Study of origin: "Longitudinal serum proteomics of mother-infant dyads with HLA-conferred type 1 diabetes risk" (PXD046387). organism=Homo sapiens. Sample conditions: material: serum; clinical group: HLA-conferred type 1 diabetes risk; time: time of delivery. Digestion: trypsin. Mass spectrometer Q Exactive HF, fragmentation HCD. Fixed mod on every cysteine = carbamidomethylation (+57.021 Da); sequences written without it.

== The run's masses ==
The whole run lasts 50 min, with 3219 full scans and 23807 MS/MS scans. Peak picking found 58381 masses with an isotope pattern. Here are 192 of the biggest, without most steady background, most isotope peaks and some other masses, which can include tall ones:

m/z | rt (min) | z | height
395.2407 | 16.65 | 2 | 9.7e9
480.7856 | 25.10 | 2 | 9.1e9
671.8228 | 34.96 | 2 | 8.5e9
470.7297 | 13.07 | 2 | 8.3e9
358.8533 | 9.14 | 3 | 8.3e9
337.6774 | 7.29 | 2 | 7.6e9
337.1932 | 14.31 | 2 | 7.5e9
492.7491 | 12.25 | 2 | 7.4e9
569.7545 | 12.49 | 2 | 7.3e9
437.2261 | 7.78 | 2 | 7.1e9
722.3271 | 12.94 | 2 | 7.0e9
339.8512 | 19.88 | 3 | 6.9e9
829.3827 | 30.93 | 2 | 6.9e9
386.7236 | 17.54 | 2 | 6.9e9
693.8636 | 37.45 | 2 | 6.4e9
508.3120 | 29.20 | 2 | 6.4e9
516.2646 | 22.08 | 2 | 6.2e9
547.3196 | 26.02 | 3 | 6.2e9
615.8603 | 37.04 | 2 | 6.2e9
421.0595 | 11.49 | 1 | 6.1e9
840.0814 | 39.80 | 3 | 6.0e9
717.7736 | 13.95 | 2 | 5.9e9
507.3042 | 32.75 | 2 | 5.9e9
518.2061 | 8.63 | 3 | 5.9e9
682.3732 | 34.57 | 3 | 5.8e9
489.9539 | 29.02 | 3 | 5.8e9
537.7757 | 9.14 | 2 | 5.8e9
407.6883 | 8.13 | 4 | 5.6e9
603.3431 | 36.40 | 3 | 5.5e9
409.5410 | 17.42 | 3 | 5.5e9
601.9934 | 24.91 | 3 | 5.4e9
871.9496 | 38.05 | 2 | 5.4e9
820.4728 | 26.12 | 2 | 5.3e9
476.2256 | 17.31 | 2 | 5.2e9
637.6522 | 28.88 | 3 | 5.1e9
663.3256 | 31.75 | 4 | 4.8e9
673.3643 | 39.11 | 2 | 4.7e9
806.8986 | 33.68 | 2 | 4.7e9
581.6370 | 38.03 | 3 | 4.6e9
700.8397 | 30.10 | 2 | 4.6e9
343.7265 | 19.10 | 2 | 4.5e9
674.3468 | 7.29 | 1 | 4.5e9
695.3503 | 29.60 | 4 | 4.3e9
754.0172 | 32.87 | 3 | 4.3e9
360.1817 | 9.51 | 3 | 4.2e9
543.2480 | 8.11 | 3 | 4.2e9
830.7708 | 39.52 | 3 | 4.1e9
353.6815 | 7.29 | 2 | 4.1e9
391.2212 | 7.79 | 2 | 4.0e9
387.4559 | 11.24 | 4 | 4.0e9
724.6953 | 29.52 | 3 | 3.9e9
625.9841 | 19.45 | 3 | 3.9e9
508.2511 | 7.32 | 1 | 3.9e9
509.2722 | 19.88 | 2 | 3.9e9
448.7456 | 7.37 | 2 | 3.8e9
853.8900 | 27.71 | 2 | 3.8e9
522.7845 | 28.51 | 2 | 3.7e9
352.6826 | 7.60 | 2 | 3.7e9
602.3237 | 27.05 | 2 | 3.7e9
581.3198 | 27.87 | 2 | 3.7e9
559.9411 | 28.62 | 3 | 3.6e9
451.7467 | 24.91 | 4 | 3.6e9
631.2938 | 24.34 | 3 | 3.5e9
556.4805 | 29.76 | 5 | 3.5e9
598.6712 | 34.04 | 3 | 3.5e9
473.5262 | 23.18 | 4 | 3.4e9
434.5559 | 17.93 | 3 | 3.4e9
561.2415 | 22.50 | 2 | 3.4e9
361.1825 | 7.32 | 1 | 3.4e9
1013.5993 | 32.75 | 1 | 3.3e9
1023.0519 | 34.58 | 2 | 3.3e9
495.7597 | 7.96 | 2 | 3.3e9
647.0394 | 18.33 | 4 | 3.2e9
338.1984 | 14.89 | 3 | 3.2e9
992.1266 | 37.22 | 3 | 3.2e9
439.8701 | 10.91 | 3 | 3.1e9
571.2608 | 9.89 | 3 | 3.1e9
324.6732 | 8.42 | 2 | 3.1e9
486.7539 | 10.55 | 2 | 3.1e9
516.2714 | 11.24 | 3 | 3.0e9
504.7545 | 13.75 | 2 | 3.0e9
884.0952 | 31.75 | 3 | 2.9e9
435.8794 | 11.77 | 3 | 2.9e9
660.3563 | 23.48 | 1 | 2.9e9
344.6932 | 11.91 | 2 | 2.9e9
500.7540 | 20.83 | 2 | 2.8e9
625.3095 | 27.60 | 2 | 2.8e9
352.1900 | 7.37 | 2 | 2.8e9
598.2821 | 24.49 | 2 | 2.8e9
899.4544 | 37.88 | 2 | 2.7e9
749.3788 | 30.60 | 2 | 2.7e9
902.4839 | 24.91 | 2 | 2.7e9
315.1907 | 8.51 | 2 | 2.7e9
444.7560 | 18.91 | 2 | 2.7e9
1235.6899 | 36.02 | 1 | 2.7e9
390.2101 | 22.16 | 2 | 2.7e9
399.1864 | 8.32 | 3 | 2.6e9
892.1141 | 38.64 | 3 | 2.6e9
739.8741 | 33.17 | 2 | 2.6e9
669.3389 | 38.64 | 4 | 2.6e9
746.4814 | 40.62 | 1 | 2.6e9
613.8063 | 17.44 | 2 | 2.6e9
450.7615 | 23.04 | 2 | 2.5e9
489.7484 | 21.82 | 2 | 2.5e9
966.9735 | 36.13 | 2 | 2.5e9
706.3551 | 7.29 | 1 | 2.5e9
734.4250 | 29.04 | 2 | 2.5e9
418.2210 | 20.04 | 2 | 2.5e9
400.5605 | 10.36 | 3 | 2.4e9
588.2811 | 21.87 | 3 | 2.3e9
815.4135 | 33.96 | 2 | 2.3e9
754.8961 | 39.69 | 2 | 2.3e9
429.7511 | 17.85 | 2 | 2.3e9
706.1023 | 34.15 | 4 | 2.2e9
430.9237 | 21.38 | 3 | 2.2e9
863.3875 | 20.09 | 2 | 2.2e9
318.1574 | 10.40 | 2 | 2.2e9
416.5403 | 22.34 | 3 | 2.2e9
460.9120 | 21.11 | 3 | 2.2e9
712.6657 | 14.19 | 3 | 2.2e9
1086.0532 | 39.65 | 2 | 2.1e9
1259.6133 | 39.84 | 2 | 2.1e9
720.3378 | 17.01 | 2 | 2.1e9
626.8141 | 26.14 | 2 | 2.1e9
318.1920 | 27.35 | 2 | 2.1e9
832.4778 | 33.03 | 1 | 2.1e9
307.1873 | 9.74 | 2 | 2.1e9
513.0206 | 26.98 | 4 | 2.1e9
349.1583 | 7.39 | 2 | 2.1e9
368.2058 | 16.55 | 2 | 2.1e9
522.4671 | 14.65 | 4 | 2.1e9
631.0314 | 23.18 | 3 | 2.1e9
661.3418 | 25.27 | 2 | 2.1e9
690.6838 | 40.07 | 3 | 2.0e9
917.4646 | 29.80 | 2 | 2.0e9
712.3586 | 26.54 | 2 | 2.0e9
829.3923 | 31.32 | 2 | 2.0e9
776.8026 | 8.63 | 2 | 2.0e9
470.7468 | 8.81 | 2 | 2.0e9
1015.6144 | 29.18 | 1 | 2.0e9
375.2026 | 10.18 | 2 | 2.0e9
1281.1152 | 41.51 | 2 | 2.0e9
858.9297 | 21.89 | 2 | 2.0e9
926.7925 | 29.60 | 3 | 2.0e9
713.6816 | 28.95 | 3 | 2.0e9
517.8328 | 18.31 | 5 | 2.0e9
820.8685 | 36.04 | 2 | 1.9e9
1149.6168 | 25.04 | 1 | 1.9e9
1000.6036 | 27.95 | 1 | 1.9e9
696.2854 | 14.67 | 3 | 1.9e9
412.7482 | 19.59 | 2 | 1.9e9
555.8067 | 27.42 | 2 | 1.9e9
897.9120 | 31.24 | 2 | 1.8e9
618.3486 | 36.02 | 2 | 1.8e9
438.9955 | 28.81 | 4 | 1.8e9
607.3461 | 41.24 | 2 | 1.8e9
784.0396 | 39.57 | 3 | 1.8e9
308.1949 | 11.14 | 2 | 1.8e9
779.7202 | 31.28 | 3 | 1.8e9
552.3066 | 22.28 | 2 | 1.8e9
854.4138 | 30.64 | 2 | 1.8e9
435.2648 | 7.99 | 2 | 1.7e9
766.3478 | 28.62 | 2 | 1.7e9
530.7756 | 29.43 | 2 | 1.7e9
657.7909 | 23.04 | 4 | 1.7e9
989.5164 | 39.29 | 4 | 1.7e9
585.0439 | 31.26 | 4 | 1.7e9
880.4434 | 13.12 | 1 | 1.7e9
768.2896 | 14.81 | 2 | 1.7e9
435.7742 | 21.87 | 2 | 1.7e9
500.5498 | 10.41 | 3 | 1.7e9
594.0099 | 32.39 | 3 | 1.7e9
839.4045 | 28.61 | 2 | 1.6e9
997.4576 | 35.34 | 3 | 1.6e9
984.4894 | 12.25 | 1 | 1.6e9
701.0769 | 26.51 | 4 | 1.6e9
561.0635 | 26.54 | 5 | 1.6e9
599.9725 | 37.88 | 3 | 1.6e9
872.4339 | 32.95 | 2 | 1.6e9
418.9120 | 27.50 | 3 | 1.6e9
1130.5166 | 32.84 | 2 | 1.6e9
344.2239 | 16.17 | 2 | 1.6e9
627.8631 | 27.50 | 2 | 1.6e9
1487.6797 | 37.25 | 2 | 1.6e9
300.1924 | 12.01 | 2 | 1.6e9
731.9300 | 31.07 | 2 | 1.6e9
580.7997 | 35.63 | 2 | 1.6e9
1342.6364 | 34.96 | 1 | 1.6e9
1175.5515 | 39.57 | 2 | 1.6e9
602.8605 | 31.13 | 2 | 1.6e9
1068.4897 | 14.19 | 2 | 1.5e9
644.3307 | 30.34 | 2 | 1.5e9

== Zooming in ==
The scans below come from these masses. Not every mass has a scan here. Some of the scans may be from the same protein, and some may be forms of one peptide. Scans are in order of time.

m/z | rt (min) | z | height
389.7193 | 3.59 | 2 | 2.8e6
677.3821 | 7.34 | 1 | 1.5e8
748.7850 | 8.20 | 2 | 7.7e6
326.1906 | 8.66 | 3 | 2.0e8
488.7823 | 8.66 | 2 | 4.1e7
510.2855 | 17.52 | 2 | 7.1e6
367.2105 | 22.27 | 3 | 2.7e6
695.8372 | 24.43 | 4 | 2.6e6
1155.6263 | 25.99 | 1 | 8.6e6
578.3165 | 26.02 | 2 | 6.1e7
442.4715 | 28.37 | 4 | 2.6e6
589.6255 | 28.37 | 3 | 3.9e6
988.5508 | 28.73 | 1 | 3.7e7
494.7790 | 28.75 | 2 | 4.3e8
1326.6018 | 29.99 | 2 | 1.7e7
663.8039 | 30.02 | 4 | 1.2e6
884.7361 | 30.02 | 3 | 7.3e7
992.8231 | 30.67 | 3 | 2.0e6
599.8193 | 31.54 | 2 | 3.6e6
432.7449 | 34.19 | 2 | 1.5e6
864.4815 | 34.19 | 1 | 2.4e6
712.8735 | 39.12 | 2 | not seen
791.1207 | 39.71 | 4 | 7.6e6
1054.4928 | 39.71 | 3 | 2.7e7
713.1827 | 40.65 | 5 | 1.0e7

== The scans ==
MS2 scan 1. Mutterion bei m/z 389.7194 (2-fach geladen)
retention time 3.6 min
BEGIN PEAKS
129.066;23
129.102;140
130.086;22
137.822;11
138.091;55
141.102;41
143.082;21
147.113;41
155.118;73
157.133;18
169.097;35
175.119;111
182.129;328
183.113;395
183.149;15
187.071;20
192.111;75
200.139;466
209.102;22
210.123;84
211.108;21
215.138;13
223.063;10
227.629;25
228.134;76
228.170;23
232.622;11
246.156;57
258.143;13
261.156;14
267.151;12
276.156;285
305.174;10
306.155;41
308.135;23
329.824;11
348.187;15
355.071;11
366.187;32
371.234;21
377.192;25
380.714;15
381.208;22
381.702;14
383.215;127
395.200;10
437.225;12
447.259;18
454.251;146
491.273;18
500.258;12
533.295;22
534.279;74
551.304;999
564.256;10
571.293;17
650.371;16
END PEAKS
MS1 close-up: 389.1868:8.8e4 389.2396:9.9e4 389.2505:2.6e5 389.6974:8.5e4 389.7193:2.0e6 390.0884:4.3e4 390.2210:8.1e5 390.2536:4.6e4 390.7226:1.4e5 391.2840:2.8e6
Assignments: 175.119: y1 | 246.156: y2 | 383.215: y3 | 454.251: y4 | 227.629: y4^2+ | 551.304: y5 | 276.156: y5^2+ | 650.371: y6 | 228.134: b2 | 366.187: y3-NH3 | 437.225: y4-NH3 | 534.279: y5-NH3 | 210.123: b2-H2O | 211.108: b2-NH3 | 200.139: a2 | 380.714: precursor-H2O^2+ | 381.208: precursor-NH3^2+ | 141.102: internal PA-CO | 169.097: internal PA | 209.102: internal AH | 306.155: internal PAH | 377.192: internal PAHA
Proposed peptides:
- QVPAHAR [99%]

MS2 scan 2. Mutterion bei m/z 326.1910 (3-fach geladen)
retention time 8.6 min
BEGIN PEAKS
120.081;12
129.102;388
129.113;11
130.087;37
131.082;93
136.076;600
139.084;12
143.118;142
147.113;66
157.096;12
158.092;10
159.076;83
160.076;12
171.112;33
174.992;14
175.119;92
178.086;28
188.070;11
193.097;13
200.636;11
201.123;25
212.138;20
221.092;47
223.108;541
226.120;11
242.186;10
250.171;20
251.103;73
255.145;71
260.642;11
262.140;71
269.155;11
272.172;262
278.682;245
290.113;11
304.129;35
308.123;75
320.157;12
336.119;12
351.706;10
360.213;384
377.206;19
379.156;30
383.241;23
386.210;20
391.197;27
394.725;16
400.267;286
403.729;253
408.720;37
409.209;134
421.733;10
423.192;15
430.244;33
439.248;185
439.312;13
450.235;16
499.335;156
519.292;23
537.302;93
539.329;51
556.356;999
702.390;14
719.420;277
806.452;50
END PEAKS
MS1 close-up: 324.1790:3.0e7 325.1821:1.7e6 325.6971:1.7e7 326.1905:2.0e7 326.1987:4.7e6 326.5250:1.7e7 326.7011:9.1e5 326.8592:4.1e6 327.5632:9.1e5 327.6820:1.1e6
Assignments: 175.119: y1 | 272.172: y2 | 400.267: y3 | 200.636: y3^2+ | 499.335: y4 | 250.171: y4^2+ | 556.356: y5 | 278.682: y5^2+ | 719.420: y6 | 360.213: y6^2+ | 806.452: y7 | 403.729: y7^2+ | 439.248: y8^2+ | 171.112: b2 | 158.092: y1-NH3 | 255.145: y2-NH3 | 383.241: y3-NH3 | 539.329: y5-NH3 | 702.390: y6-NH3 | 394.725: y7-H2O^2+ | 430.244: y8-H2O^2+ | 143.118: a2 | 129.102: internal GV-CO | 131.082: internal AS-CO | 157.096: internal GV | 159.076: internal AS | 193.097: internal YG-CO | 221.092: internal YG | 223.108: internal SY-CO | 251.103: internal SY | 290.113: internal SYG-H2O | 308.123: internal SYG | 129.113: R immonium | 136.076: Y immonium
Proposed peptides:
- VASYGVKPR [99%]

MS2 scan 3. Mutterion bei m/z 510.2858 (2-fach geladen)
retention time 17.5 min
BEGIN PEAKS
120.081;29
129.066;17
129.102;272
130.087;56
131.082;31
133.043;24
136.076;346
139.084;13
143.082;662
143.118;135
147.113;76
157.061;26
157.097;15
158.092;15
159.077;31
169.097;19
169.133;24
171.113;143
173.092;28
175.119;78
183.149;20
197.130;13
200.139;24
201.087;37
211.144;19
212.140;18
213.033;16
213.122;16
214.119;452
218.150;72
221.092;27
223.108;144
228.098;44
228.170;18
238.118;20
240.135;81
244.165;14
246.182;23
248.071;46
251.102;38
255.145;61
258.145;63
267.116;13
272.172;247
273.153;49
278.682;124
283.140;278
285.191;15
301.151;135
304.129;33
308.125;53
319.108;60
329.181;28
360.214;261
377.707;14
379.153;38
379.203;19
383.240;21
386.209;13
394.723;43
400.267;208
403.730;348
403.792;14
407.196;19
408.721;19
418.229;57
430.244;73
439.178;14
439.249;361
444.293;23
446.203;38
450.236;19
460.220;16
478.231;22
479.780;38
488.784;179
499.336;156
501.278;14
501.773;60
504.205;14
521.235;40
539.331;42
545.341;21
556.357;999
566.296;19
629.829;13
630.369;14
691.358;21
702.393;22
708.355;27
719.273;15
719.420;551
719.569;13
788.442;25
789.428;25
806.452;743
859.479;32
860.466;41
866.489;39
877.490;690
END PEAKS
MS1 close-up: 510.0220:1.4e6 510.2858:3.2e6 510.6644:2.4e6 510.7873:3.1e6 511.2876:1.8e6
Against scan 2, this peptide measures about 43.01 Da heavier. Shared peaks include scan 2's y4, y5, y5^2+, y6, y6^2+, y7, y7^2+ and y8^2+. Moved by the same mass: that scan's b2 to 214.119.
Assignments: 175.119: y1 | 272.172: y2 | 400.267: y3 | 499.336: y4 | 556.357: y5 | 278.682: y5^2+ | 719.420: y6 | 360.214: y6^2+ | 806.452: y7 | 403.730: y7^2+ | 877.490: y8 | 439.249: y8^2+ | 143.082: b1 | 214.119: b2 | 301.151: b3 | 521.235: b5 | 158.092: y1-NH3 | 255.145: y2-NH3 | 383.240: y3-NH3 | 539.331: y5-NH3 | 702.393: y6-NH3 | 788.442: y7-H2O | 789.428: y7-NH3 | 394.723: y7-H2O^2+ | 859.479: y8-H2O | 860.466: y8-NH3 | 430.244: y8-H2O^2+ | 283.140: b3-H2O | 446.203: b4-H2O | 273.153: a3 | 501.278: precursor-H2O^2+ | 501.773: precursor-NH3^2+ | 129.102: internal GV-CO | 131.082: internal AS-CO | 157.097: internal GV | 159.077: internal AS | 221.092: internal YG | 223.108: internal SY-CO | 228.170: internal VK | 251.102: internal SY | 285.191: internal GVK | 308.125: internal SYG | 136.076: Y immonium
Proposed peptides:
- (carb)-VASYGVKPR [90%]

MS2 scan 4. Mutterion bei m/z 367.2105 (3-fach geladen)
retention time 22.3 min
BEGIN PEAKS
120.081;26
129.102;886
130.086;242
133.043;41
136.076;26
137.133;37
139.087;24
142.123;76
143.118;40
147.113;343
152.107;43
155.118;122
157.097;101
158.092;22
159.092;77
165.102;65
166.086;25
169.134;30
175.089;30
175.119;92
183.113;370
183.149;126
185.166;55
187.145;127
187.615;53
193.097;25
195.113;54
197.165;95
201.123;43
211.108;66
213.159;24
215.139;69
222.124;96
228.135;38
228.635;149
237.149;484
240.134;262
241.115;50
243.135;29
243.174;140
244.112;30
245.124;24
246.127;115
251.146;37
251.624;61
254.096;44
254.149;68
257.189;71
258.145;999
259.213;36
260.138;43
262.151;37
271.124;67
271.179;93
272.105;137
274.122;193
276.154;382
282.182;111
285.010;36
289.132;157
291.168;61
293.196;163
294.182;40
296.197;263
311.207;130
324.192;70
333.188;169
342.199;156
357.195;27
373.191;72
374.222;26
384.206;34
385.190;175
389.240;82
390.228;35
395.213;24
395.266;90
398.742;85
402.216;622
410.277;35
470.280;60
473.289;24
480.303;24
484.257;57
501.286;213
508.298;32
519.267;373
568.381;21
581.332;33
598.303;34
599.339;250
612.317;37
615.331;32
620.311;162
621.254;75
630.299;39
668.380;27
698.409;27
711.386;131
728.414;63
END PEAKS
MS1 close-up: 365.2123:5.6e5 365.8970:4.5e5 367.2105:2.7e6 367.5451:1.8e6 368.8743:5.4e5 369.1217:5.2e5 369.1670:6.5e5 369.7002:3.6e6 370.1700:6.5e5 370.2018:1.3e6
Assignments: 147.113: y1 | 276.154: y2 | 389.240: y3 | 599.339: y5 | 698.409: y6 | 289.132: b2 | 402.216: b3 | 501.286: b4 | 251.146: b4^2+ | 598.303: b5 | 711.386: b6 | 129.102: y1-H2O | 130.086: y1-NH3 | 258.145: y2-H2O | 581.332: y5-H2O | 291.168: y5-H2O^2+ | 271.124: b2-H2O | 272.105: b2-NH3 | 384.206: b3-H2O | 385.190: b3-NH3 | 193.097: b3-NH3^2+ | 484.257: b4-NH3 | 374.222: a3 | 473.289: a4 | 324.192: internal N(-nh3)LI | 373.191: internal CLV | 133.043: C(cam) immonium
Proposed peptides:
- KCLVN(-nh3)LIEK [70%]

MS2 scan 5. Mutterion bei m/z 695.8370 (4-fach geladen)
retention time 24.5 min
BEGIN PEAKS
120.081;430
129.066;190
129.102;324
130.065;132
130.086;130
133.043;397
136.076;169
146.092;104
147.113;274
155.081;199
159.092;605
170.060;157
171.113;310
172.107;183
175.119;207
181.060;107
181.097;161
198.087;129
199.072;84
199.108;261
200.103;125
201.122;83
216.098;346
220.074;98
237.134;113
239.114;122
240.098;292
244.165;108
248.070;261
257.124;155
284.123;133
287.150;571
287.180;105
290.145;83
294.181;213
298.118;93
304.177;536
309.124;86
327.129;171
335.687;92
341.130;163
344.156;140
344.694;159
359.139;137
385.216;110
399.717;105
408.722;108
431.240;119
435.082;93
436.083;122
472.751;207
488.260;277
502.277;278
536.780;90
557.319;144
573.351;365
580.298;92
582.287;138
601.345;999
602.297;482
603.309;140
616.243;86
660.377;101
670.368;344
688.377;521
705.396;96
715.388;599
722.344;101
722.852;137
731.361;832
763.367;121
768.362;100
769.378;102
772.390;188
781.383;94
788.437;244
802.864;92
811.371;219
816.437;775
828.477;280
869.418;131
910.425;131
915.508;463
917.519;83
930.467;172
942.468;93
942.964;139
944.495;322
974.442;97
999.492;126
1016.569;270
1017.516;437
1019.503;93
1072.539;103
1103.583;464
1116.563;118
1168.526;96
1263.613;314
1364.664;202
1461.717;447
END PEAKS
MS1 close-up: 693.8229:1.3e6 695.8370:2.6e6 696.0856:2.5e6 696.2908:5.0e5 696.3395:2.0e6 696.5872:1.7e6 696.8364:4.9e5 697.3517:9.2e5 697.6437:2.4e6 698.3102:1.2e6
Assignments: 147.113: y1 | 294.181: y2 | 431.240: y3 | 488.260: y4 | 715.388: y6 | 828.477: y7 | 915.508: y8 | 1103.583: y10 | 1263.613: y11 | 1364.664: y12 | 1461.717: y13 | 731.361: y13^2+ | 811.371: y14^2+ | 304.177: b2 | 502.277: b4 | 601.345: b5 | 688.377: b6 | 344.694: b6^2+ | 816.437: b7 | 408.722: b7^2+ | 944.495: b8 | 472.751: b8^2+ | 536.780: b9^2+ | 580.298: b10^2+ | 129.102: y1-H2O | 130.086: y1-NH3 | 722.852: y13-NH3^2+ | 802.864: y14-NH3^2+ | 974.442: y17-NH3^2+ | 287.150: b2-NH3 | 670.368: b6-H2O | 335.687: b6-H2O^2+ | 399.717: b7-H2O^2+ | 573.351: a5 | 788.437: a7 | 171.113: internal PT-CO | 181.097: internal PT-H2O | 198.087: internal SQ-H2O | 199.108: internal PT | 201.122: internal TV | 216.098: internal SQ | 220.074: internal SC-CO | 248.070: internal SC | 257.124: internal QQ | 341.130: internal CPT-H2O | 344.156: internal SQQ | 359.139: internal CPT | 120.081: F immonium | 133.043: C(cam) immonium
Proposed peptides:
- FRPTVSQQQSCPTCSTSLLNGHFK [99%]

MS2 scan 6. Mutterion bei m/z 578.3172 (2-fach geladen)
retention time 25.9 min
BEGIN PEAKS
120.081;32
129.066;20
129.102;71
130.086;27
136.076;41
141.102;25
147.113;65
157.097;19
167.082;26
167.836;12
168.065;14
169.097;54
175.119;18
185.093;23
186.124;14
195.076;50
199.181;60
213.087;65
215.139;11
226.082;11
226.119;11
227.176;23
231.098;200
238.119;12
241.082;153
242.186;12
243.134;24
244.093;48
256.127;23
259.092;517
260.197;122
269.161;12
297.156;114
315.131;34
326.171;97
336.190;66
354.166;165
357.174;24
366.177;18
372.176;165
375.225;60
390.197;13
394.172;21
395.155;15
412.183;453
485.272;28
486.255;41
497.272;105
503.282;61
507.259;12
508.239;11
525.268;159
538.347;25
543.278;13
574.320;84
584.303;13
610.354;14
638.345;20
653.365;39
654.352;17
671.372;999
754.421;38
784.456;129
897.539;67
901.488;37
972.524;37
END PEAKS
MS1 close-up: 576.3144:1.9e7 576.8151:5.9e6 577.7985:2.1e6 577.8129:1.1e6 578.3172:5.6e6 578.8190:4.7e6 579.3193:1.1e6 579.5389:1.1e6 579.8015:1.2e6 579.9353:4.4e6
Assignments: 147.113: y1 | 260.197: y2 | 375.225: y3 | 503.282: y4 | 574.320: y5 | 671.372: y6 | 336.190: y6^2+ | 784.456: y7 | 897.539: y8 | 259.092: b2 | 372.176: b3 | 129.102: y1-H2O | 130.086: y1-NH3 | 242.186: y2-H2O | 485.272: y4-H2O | 486.255: y4-NH3 | 653.365: y6-H2O | 654.352: y6-NH3 | 241.082: b2-H2O | 354.166: b3-H2O | 231.098: a2 | 141.102: internal PA-CO | 169.097: internal PA | 199.181: internal LL-CO | 215.139: internal EL-CO | 227.176: internal LL | 243.134: internal EL | 244.093: internal QD | 297.156: internal PAQ | 315.131: internal AQD | 357.174: internal QDI | 412.183: internal PAQD | 525.268: internal PAQDI
Proposed peptides:
- EELLPAQDIK [99%]

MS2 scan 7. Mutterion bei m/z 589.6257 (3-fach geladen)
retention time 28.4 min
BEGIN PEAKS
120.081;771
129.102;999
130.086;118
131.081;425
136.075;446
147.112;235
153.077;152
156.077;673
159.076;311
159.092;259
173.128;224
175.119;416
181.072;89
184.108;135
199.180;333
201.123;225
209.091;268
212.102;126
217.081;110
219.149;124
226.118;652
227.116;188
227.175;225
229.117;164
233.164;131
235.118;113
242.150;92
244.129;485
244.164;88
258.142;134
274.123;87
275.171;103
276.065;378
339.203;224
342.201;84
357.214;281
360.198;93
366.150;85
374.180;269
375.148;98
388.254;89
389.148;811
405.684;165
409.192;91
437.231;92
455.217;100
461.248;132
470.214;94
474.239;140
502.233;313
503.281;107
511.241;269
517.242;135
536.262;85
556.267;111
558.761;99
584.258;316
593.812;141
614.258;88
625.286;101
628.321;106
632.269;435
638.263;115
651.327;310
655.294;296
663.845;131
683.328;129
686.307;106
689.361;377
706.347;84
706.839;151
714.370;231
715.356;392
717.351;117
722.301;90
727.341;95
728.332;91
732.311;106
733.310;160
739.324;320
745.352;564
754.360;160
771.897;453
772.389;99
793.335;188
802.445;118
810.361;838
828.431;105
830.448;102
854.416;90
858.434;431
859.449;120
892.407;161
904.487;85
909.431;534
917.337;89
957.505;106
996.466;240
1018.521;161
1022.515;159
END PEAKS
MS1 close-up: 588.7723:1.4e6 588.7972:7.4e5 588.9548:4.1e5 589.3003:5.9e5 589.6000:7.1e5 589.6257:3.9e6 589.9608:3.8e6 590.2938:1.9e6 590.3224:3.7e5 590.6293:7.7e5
Assignments: 156.077: y1 | 227.116: y2 | 374.180: y3 | 511.241: y4 | 625.286: y5 | 739.324: y6 | 810.361: y7 | 405.684: y7^2+ | 909.431: y8 | 455.217: y8^2+ | 1022.515: y9 | 244.129: b2 | 357.214: b3 | 517.242: b4 | 632.269: b5 | 745.352: b6 | 858.434: b7 | 957.505: b8 | 722.301: y6-NH3 | 793.335: y7-NH3 | 892.407: y8-NH3 | 226.118: b2-H2O | 339.203: b3-H2O | 614.258: b5-H2O | 727.341: b6-H2O | 728.332: b6-NH3 | 342.201: internal DLL | 366.150: internal NNH | 389.148: internal ICD | 470.214: internal NHFA | 502.233: internal ICDL | 120.081: F immonium
Proposed peptides:
- DKICDLLVANNHFAH [99%]

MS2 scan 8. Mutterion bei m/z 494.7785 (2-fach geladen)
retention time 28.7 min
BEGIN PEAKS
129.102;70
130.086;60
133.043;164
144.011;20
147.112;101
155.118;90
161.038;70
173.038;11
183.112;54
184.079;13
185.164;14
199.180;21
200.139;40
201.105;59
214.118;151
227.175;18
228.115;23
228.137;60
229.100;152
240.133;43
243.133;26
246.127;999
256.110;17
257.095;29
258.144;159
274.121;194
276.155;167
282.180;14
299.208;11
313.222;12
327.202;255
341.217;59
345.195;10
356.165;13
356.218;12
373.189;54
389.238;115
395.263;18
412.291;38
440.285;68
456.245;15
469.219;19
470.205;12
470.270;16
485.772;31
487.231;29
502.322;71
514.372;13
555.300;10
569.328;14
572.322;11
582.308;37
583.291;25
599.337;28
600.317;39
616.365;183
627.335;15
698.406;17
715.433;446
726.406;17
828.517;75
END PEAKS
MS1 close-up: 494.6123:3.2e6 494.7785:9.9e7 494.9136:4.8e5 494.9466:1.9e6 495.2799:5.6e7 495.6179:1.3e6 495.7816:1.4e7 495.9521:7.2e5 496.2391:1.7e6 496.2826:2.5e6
Assignments: 147.112: y1 | 276.155: y2 | 389.238: y3 | 502.322: y4 | 616.365: y5 | 715.433: y6 | 828.517: y7 | 274.121: b2 | 373.189: b3 | 487.231: b4 | 600.317: b5 | 129.102: y1-H2O | 130.086: y1-NH3 | 258.144: y2-H2O | 599.337: y5-NH3 | 698.406: y6-NH3 | 256.110: b2-H2O | 469.219: b4-H2O | 470.205: b4-NH3 | 582.308: b5-H2O | 583.291: b5-NH3 | 133.043: a1 | 246.127: a2 | 345.195: a3 | 572.322: a5 | 485.772: precursor-H2O^2+ | 199.180: internal LI-CO | 214.118: internal VN | 227.175: internal LI | 243.133: internal IE | 327.202: internal LVN | 341.217: internal NLI | 356.218: internal LIE | 440.285: internal LVNL
Proposed peptides:
- CLVNLIEK [99%]

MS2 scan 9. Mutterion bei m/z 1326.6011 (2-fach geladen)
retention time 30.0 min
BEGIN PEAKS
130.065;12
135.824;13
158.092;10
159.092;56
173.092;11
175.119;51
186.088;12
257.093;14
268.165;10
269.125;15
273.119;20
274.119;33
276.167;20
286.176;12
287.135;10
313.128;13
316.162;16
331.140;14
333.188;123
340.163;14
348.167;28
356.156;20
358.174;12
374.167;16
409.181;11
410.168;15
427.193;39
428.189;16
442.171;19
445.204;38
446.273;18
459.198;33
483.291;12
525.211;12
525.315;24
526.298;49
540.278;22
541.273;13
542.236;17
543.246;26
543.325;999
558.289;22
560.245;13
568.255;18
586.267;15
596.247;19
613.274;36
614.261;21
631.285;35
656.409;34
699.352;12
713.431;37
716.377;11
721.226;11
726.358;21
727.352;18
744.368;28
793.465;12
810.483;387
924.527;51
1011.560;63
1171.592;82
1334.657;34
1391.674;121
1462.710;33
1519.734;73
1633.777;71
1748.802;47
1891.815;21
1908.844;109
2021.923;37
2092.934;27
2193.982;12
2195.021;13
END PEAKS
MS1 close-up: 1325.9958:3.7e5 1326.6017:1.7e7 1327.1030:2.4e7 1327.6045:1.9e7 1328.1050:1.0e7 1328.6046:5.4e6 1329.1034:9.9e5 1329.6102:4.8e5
Assignments: 175.119: y1 | 276.167: y2 | 333.188: y3 | 446.273: y4 | 543.325: y5 | 656.409: y6 | 713.431: y7 | 810.483: y8 | 924.527: y9 | 1011.560: y10 | 1171.592: y11 | 1334.657: y12 | 1391.674: y13 | 1462.710: y14 | 1519.734: y15 | 1633.777: y16 | 1748.802: y17 | 1908.844: y18 | 2021.923: y19 | 274.119: b2 | 331.140: b3 | 459.198: b4 | 560.245: b5 | 631.285: b6 | 744.368: b7 | 158.092: y1-NH3 | 316.162: y3-NH3 | 525.315: y5-H2O | 526.298: y5-NH3 | 1891.815: y18-NH3 | 313.128: b3-H2O | 442.171: b4-NH3 | 542.236: b5-H2O | 613.274: b6-H2O | 614.261: b6-NH3 | 726.358: b7-H2O | 716.377: a7 | 173.092: internal TA | 186.088: internal GQ | 268.165: internal PGI | 269.125: internal NPG | 273.119: internal SGQ | 286.176: internal TAI | 287.135: internal GQT | 356.156: internal SNPG | 358.174: internal GQTA | 374.167: internal SGQT | 159.092: W immonium
Proposed peptides:
- WSGQTAICDNGAGYCSNPGIPIGTR [99%]

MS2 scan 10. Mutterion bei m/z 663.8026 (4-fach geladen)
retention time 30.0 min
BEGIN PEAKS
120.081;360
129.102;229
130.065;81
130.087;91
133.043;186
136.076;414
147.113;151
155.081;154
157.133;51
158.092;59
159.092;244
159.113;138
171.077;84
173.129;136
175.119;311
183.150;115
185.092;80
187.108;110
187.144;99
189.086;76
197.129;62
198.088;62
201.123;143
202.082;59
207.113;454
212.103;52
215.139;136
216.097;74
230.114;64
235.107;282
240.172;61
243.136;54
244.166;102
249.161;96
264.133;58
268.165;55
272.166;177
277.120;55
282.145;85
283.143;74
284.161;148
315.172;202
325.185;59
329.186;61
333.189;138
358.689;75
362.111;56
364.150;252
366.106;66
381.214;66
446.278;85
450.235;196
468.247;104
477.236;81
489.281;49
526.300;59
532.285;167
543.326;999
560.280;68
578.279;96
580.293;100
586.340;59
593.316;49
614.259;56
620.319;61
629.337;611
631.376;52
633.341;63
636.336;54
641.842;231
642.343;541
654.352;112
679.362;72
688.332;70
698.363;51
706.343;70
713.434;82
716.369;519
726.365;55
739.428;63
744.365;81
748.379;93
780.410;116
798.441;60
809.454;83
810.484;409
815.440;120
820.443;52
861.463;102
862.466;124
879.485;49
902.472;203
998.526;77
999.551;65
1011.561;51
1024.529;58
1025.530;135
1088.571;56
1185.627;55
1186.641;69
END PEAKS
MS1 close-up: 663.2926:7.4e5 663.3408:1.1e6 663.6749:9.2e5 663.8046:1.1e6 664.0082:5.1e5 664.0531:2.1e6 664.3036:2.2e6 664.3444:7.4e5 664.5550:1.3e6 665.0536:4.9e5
The same neutral mass as scan 9, in a different charge state and at about the same time. Shared peaks include that scan's b7, y1, y3, y4, y5, y7, y8 and y10.
Assignments: 175.119: y1 | 333.189: y3 | 446.278: y4 | 543.326: y5 | 272.166: y5^2+ | 713.434: y7 | 810.484: y8 | 1011.561: y10 | 744.365: b7 | 158.092: y1-NH3 | 526.300: y5-NH3 | 614.259: b6-NH3 | 726.365: b7-H2O | 716.369: a7 | 268.165: internal PGI | 362.111: internal CSN | 133.043: C(cam) immonium | 136.076: Y immonium | 159.092: W immonium
Proposed peptides:
- WSGQTAICDNGAGYCSNPGIPIGTR [90%]

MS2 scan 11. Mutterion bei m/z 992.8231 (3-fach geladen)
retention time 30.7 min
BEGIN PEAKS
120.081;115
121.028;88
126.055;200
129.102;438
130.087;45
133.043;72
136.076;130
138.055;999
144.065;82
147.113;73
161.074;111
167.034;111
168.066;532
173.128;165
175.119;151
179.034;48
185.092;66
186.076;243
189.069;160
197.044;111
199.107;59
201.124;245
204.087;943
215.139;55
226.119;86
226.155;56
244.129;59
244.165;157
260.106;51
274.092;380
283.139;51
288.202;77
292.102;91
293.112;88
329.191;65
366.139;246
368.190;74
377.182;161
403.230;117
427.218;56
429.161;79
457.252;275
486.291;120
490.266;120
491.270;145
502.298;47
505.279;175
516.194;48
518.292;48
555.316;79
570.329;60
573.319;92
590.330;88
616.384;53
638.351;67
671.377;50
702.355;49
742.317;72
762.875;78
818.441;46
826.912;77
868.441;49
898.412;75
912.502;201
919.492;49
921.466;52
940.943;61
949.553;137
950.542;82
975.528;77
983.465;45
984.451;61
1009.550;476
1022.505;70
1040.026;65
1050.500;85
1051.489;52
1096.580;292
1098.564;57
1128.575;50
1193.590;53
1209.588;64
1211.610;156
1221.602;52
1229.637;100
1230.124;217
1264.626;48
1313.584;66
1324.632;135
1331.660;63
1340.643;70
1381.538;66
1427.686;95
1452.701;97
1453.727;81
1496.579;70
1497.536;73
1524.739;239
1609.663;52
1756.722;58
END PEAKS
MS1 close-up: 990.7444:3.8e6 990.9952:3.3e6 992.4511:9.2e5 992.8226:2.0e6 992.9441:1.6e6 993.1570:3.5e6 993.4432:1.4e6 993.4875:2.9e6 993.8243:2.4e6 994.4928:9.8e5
Assignments: 175.119: y1 | 329.191: y3 | 573.319: y5 | 702.355: y6 | 912.502: y8 | 1009.550: y9 | 505.279: y9^2+ | 1096.580: y10 | 1211.610: y11 | 1340.643: y12 | 1427.686: y13 | 1524.739: y14 | 762.875: y14^2+ | 826.912: y15^2+ | 1040.026: y19^2+ | 189.069: b2 | 260.106: b3 | 898.412: b9 | 1209.588: b12 | 1324.632: b13 | 1452.701: b14 | 940.943: b18^2+ | 984.451: b19^2+ | 1193.590: y11-H2O | 161.074: a2 | 427.218: internal PTID | 429.161: internal PSED | 516.194: internal PSEDS | 555.316: internal PTIDK
Proposed peptides:
- GMAD(-h2o)QDGLKPTIDKPSEDSPPLEMLGPR [40%]
- GMADQD(-h2o)GLKPTIDKPSEDSPPLEMLGPR [40%]
Same sequence; the site is what is uncertain.

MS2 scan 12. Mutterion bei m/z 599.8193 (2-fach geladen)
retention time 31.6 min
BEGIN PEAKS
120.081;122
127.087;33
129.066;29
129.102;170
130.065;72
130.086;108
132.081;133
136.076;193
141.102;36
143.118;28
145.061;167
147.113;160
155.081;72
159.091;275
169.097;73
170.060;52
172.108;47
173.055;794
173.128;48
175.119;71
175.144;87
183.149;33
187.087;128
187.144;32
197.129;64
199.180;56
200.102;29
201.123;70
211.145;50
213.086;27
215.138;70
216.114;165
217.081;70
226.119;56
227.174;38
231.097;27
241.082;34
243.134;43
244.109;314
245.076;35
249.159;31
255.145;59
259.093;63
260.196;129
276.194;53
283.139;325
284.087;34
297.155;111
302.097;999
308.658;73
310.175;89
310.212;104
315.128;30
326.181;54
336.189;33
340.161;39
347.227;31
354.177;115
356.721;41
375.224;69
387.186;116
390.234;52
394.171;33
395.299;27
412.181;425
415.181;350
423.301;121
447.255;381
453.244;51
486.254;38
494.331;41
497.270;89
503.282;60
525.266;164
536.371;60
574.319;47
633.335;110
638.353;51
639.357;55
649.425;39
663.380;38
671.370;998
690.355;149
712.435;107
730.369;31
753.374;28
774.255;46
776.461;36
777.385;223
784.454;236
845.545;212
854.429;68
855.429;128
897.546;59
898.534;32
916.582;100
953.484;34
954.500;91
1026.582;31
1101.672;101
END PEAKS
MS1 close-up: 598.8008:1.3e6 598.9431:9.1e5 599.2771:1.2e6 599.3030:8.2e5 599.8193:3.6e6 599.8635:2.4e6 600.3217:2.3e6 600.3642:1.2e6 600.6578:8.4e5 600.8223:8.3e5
Against scan 6, the neutral mass is about 43.00 Da heavier. Shared peaks include that scan's y2, y3, y4, y5, y6, y6^2+, y7 and y8. Shifted by that mass: scan 6's b2 to 302.097, b3 to 415.181.
Assignments: 147.113: y1 | 260.196: y2 | 375.224: y3 | 503.282: y4 | 574.319: y5 | 671.370: y6 | 336.189: y6^2+ | 784.454: y7 | 897.546: y8 | 1026.582: y9 | 173.055: b1 | 302.097: b2 | 415.181: b3 | 129.102: y1-H2O | 130.086: y1-NH3 | 486.254: y4-NH3 | 284.087: b2-H2O | 145.061: a1 | 387.186: a3 | 297.155: internal PAQ | 315.128: internal AQD | 412.181: internal PAQD | 525.266: internal PAQDI
Proposed peptides:
- (carb)-EELLPAQDIK [90%]

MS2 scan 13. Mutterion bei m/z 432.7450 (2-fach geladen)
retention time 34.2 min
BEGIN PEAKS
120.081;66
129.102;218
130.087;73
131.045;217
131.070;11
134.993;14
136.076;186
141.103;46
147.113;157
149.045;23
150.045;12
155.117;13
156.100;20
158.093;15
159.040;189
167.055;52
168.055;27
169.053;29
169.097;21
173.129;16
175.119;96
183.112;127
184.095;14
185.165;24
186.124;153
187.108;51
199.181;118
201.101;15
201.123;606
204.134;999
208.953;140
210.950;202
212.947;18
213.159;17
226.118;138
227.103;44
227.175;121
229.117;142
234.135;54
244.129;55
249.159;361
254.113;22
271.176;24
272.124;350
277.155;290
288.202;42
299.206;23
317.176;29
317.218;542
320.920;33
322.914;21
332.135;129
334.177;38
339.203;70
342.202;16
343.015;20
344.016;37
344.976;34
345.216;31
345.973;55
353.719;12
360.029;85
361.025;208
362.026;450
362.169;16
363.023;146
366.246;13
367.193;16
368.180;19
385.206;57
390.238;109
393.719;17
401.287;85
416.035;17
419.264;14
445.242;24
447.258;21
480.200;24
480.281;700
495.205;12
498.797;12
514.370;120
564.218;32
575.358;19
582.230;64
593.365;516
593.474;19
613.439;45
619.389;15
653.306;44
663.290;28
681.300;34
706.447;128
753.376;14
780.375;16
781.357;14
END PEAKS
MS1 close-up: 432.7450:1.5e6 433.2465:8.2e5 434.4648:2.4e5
Assignments: 147.113: y1 | 204.134: y2 | 317.218: y3 | 480.281: y4 | 593.365: y5 | 706.447: y6 | 159.040: b1 | 272.124: b2 | 385.206: b3 | 129.102: y1-H2O | 130.087: y1-NH3 | 186.124: y2-H2O | 187.108: y2-NH3 | 299.206: y3-H2O | 345.216: y6-NH3^2+ | 254.113: b2-H2O | 367.193: b3-H2O | 131.045: a1 | 244.129: a2 | 199.181: internal LL-CO | 227.175: internal LL | 249.159: internal LY-CO | 277.155: internal LY | 334.177: internal YIG | 390.238: internal LLY | 447.258: internal LYIG | 136.076: Y immonium
Proposed peptides:
- (carb)-DLLYIGK [85%]

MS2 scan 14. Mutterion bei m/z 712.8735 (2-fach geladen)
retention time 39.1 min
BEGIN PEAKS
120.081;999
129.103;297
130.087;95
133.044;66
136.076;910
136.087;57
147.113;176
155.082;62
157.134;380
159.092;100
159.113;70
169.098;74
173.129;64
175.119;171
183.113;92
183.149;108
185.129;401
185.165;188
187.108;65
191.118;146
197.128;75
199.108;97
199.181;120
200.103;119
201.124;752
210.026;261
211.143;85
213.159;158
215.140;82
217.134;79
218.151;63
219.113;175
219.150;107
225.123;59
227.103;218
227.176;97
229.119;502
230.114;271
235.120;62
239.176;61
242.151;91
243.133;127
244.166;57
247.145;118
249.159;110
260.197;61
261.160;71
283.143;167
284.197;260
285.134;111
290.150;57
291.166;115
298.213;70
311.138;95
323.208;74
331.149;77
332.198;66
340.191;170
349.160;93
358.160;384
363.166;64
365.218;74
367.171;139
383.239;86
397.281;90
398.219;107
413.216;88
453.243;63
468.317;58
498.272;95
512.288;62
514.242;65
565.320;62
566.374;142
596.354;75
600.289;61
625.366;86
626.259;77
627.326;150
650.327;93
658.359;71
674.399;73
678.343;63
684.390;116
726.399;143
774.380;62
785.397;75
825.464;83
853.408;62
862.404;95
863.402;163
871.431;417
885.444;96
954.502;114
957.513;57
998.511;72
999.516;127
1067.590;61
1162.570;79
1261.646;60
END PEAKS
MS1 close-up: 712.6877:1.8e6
Assignments: 230.114: y2 | 367.171: y3 | 514.242: y4 | 627.326: y5 | 726.399: y6 | 825.464: y7 | 954.502: y8 | 1067.590: y9 | 229.119: b2 | 358.160: b3 | 600.289: b5 | 349.160: y3-H2O | 201.124: a2 | 398.219: internal LFH | 120.081: F immonium
Proposed peptides:
- DLEIEVVLFHPN [99%]

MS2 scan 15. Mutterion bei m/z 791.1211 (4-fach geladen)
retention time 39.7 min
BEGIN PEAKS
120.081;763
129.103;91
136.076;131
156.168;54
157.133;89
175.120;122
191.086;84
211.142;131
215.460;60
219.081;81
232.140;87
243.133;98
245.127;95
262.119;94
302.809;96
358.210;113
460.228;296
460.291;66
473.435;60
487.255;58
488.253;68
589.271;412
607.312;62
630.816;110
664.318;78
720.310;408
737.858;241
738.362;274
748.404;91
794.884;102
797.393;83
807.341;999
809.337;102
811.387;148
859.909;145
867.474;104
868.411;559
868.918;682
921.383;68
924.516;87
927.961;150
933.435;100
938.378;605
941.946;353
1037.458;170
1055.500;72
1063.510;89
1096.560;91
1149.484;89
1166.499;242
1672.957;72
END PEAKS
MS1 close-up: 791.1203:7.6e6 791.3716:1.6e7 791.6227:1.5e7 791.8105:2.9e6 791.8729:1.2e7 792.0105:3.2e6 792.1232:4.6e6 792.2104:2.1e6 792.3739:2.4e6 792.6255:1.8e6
Assignments: 175.120: y1 | 232.140: y2 | 460.228: y4 | 589.271: y5 | 720.310: y6 | 807.341: y7 | 938.378: y8 | 1037.458: y9 | 1166.499: y10 | 245.127: b2 | 358.210: b3 | 748.404: b6 | 630.816: b11^2+ | 737.858: b13^2+ | 811.387: b14^2+ | 868.411: b15^2+ | 941.946: b16^2+ | 1149.484: y10-NH3 | 859.909: b15-NH3^2+ | 933.435: b16-NH3^2+ | 191.086: internal MS-CO | 211.142: internal PL | 219.081: internal MS | 243.133: internal LE | 262.119: internal FN | 488.253: internal PLYN | 120.081: F immonium | 136.076: Y immonium | 738.362: b13^2+ isotope | 868.918: b15^2+ isotope
Proposed peptides:
- FPLYNLGFGHNVDFNFLEVMSMENNGR [99%]

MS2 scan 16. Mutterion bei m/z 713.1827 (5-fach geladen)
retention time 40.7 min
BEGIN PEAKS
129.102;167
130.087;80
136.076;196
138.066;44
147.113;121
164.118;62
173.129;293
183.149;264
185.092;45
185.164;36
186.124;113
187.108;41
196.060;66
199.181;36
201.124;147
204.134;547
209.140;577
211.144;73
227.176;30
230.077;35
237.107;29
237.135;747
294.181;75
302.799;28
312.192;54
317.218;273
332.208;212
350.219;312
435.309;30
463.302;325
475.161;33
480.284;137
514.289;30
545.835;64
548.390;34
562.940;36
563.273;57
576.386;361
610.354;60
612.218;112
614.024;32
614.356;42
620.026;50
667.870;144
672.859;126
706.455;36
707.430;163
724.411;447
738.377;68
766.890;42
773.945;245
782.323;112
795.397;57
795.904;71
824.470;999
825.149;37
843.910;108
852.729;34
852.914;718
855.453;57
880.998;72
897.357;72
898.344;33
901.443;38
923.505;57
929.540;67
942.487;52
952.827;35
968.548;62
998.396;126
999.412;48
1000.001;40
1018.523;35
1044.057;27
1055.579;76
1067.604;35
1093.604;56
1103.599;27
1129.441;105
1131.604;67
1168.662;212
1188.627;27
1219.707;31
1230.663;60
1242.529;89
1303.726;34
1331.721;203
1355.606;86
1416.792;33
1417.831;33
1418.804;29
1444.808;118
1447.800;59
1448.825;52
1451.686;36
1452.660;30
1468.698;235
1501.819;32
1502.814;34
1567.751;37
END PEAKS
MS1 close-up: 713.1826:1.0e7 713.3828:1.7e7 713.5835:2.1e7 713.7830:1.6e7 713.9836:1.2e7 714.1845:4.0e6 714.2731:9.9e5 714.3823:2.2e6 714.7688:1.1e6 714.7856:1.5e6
Compared with scan 13, this peptide measures about 2697.40 Da heavier. Recurring here: scan 13's y1, y2, y3, y4 and y6.
Assignments: 147.113: y1 | 204.134: y2 | 317.218: y3 | 480.284: y4 | 706.455: y6 | 545.835: y9^2+ | 1219.707: y10 | 610.354: y10^2+ | 667.870: y11^2+ | 724.411: y12^2+ | 773.945: y13^2+ | 824.470: y14^2+ | 929.540: y16^2+ | 620.026: y16^3+ | 237.135: b2 | 350.219: b3 | 463.302: b4 | 576.386: b5 | 707.430: b6 | 923.505: b8 | 1093.604: b10 | 1230.663: b11 | 672.859: b12^2+ | 738.377: b13^2+ | 766.890: b14^2+ | 795.397: b15^2+ | 852.914: b16^2+ | 901.443: b17^2+ | 952.827: b26^3+ | 129.102: y1-H2O | 130.087: y1-NH3 | 186.124: y2-H2O | 187.108: y2-NH3 | 332.208: b3-H2O | 843.910: b16-H2O^2+ | 1000.001: b19-NH3^2+ | 209.140: a2 | 435.309: a4 | 548.390: a5 | 173.129: internal TV-CO | 183.149: internal PI-CO | 199.181: internal II-CO | 201.124: internal TV | 211.144: internal PI | 227.176: internal II | 230.077: internal GGD | 294.181: internal PIT-H2O | 312.192: internal PIT | 136.076: Y immonium | 795.904: b15^2+ isotope
Proposed peptides:
- HVIILMTDGLHNMGGDPITVIDEIRDLLYIGK [99%]

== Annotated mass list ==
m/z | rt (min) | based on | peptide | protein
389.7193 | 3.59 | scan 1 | QVPAHAR | CFB
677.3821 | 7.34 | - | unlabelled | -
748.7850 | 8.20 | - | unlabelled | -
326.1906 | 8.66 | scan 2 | VASYGVKPR | CFB
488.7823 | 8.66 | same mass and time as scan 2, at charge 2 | VASYGVKPR | CFB
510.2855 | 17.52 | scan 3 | (carb)-VASYGVKPR | CFB
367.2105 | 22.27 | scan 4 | KCLVN(-nh3)LIEK (uncertain) | CFB, if the peptide is right
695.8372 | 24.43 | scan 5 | FRPTVSQQQSCPTCSTSLLNGHFK | ITIH1
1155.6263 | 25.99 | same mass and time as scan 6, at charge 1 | EELLPAQDIK | CFB
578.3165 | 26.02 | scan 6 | EELLPAQDIK | CFB
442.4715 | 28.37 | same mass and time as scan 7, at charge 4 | DKICDLLVANNHFAH | ITIH1
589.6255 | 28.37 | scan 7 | DKICDLLVANNHFAH | ITIH1
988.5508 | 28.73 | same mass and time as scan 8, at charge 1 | CLVNLIEK | CFB
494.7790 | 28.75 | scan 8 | CLVNLIEK | CFB
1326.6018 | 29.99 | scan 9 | WSGQTAICDNGAGYCSNPGIPIGTR | CFB
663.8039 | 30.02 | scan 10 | WSGQTAICDNGAGYCSNPGIPIGTR | CFB
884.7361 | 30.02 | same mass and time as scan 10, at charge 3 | WSGQTAICDNGAGYCSNPGIPIGTR | CFB
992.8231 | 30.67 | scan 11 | GMAD(-h2o)QDGLKPTIDKPSEDSPPLEMLGPR (site uncertain) | ITIH1
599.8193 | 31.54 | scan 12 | (carb)-EELLPAQDIK | CFB
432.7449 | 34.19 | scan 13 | (carb)-DLLYIGK | CFB
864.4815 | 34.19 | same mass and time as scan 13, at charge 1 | (carb)-DLLYIGK | CFB
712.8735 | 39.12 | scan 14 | DLEIEVVLFHPN | CFB
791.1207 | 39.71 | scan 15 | FPLYNLGFGHNVDFNFLEVMSMENNGR | ITIH1
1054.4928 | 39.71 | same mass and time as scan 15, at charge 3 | FPLYNLGFGHNVDFNFLEVMSMENNGR | ITIH1
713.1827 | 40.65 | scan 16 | HVIILMTDGLHNMGGDPITVIDEIRDLLYIGK | CFB

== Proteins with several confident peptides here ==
- Scans 1, 2, 3, 6, 8, 9, 10, 12, 13, 14 and 16: 8 peptides of Complement factor B (CFB, P00751). These scans cover residues 151-175, 292-308, 382-413, 547-558, 620-629 and 733-739 of its 764 residues. Scan 4 may belong here too.
- Scans 5, 7, 11 and 15: 4 peptides of Inter-alpha-trypsin inhibitor heavy chain H1 (ITIH1, P19827). These scans cover residues 234-257, 265-279, 428-454 and 613-640 of its 911 residues.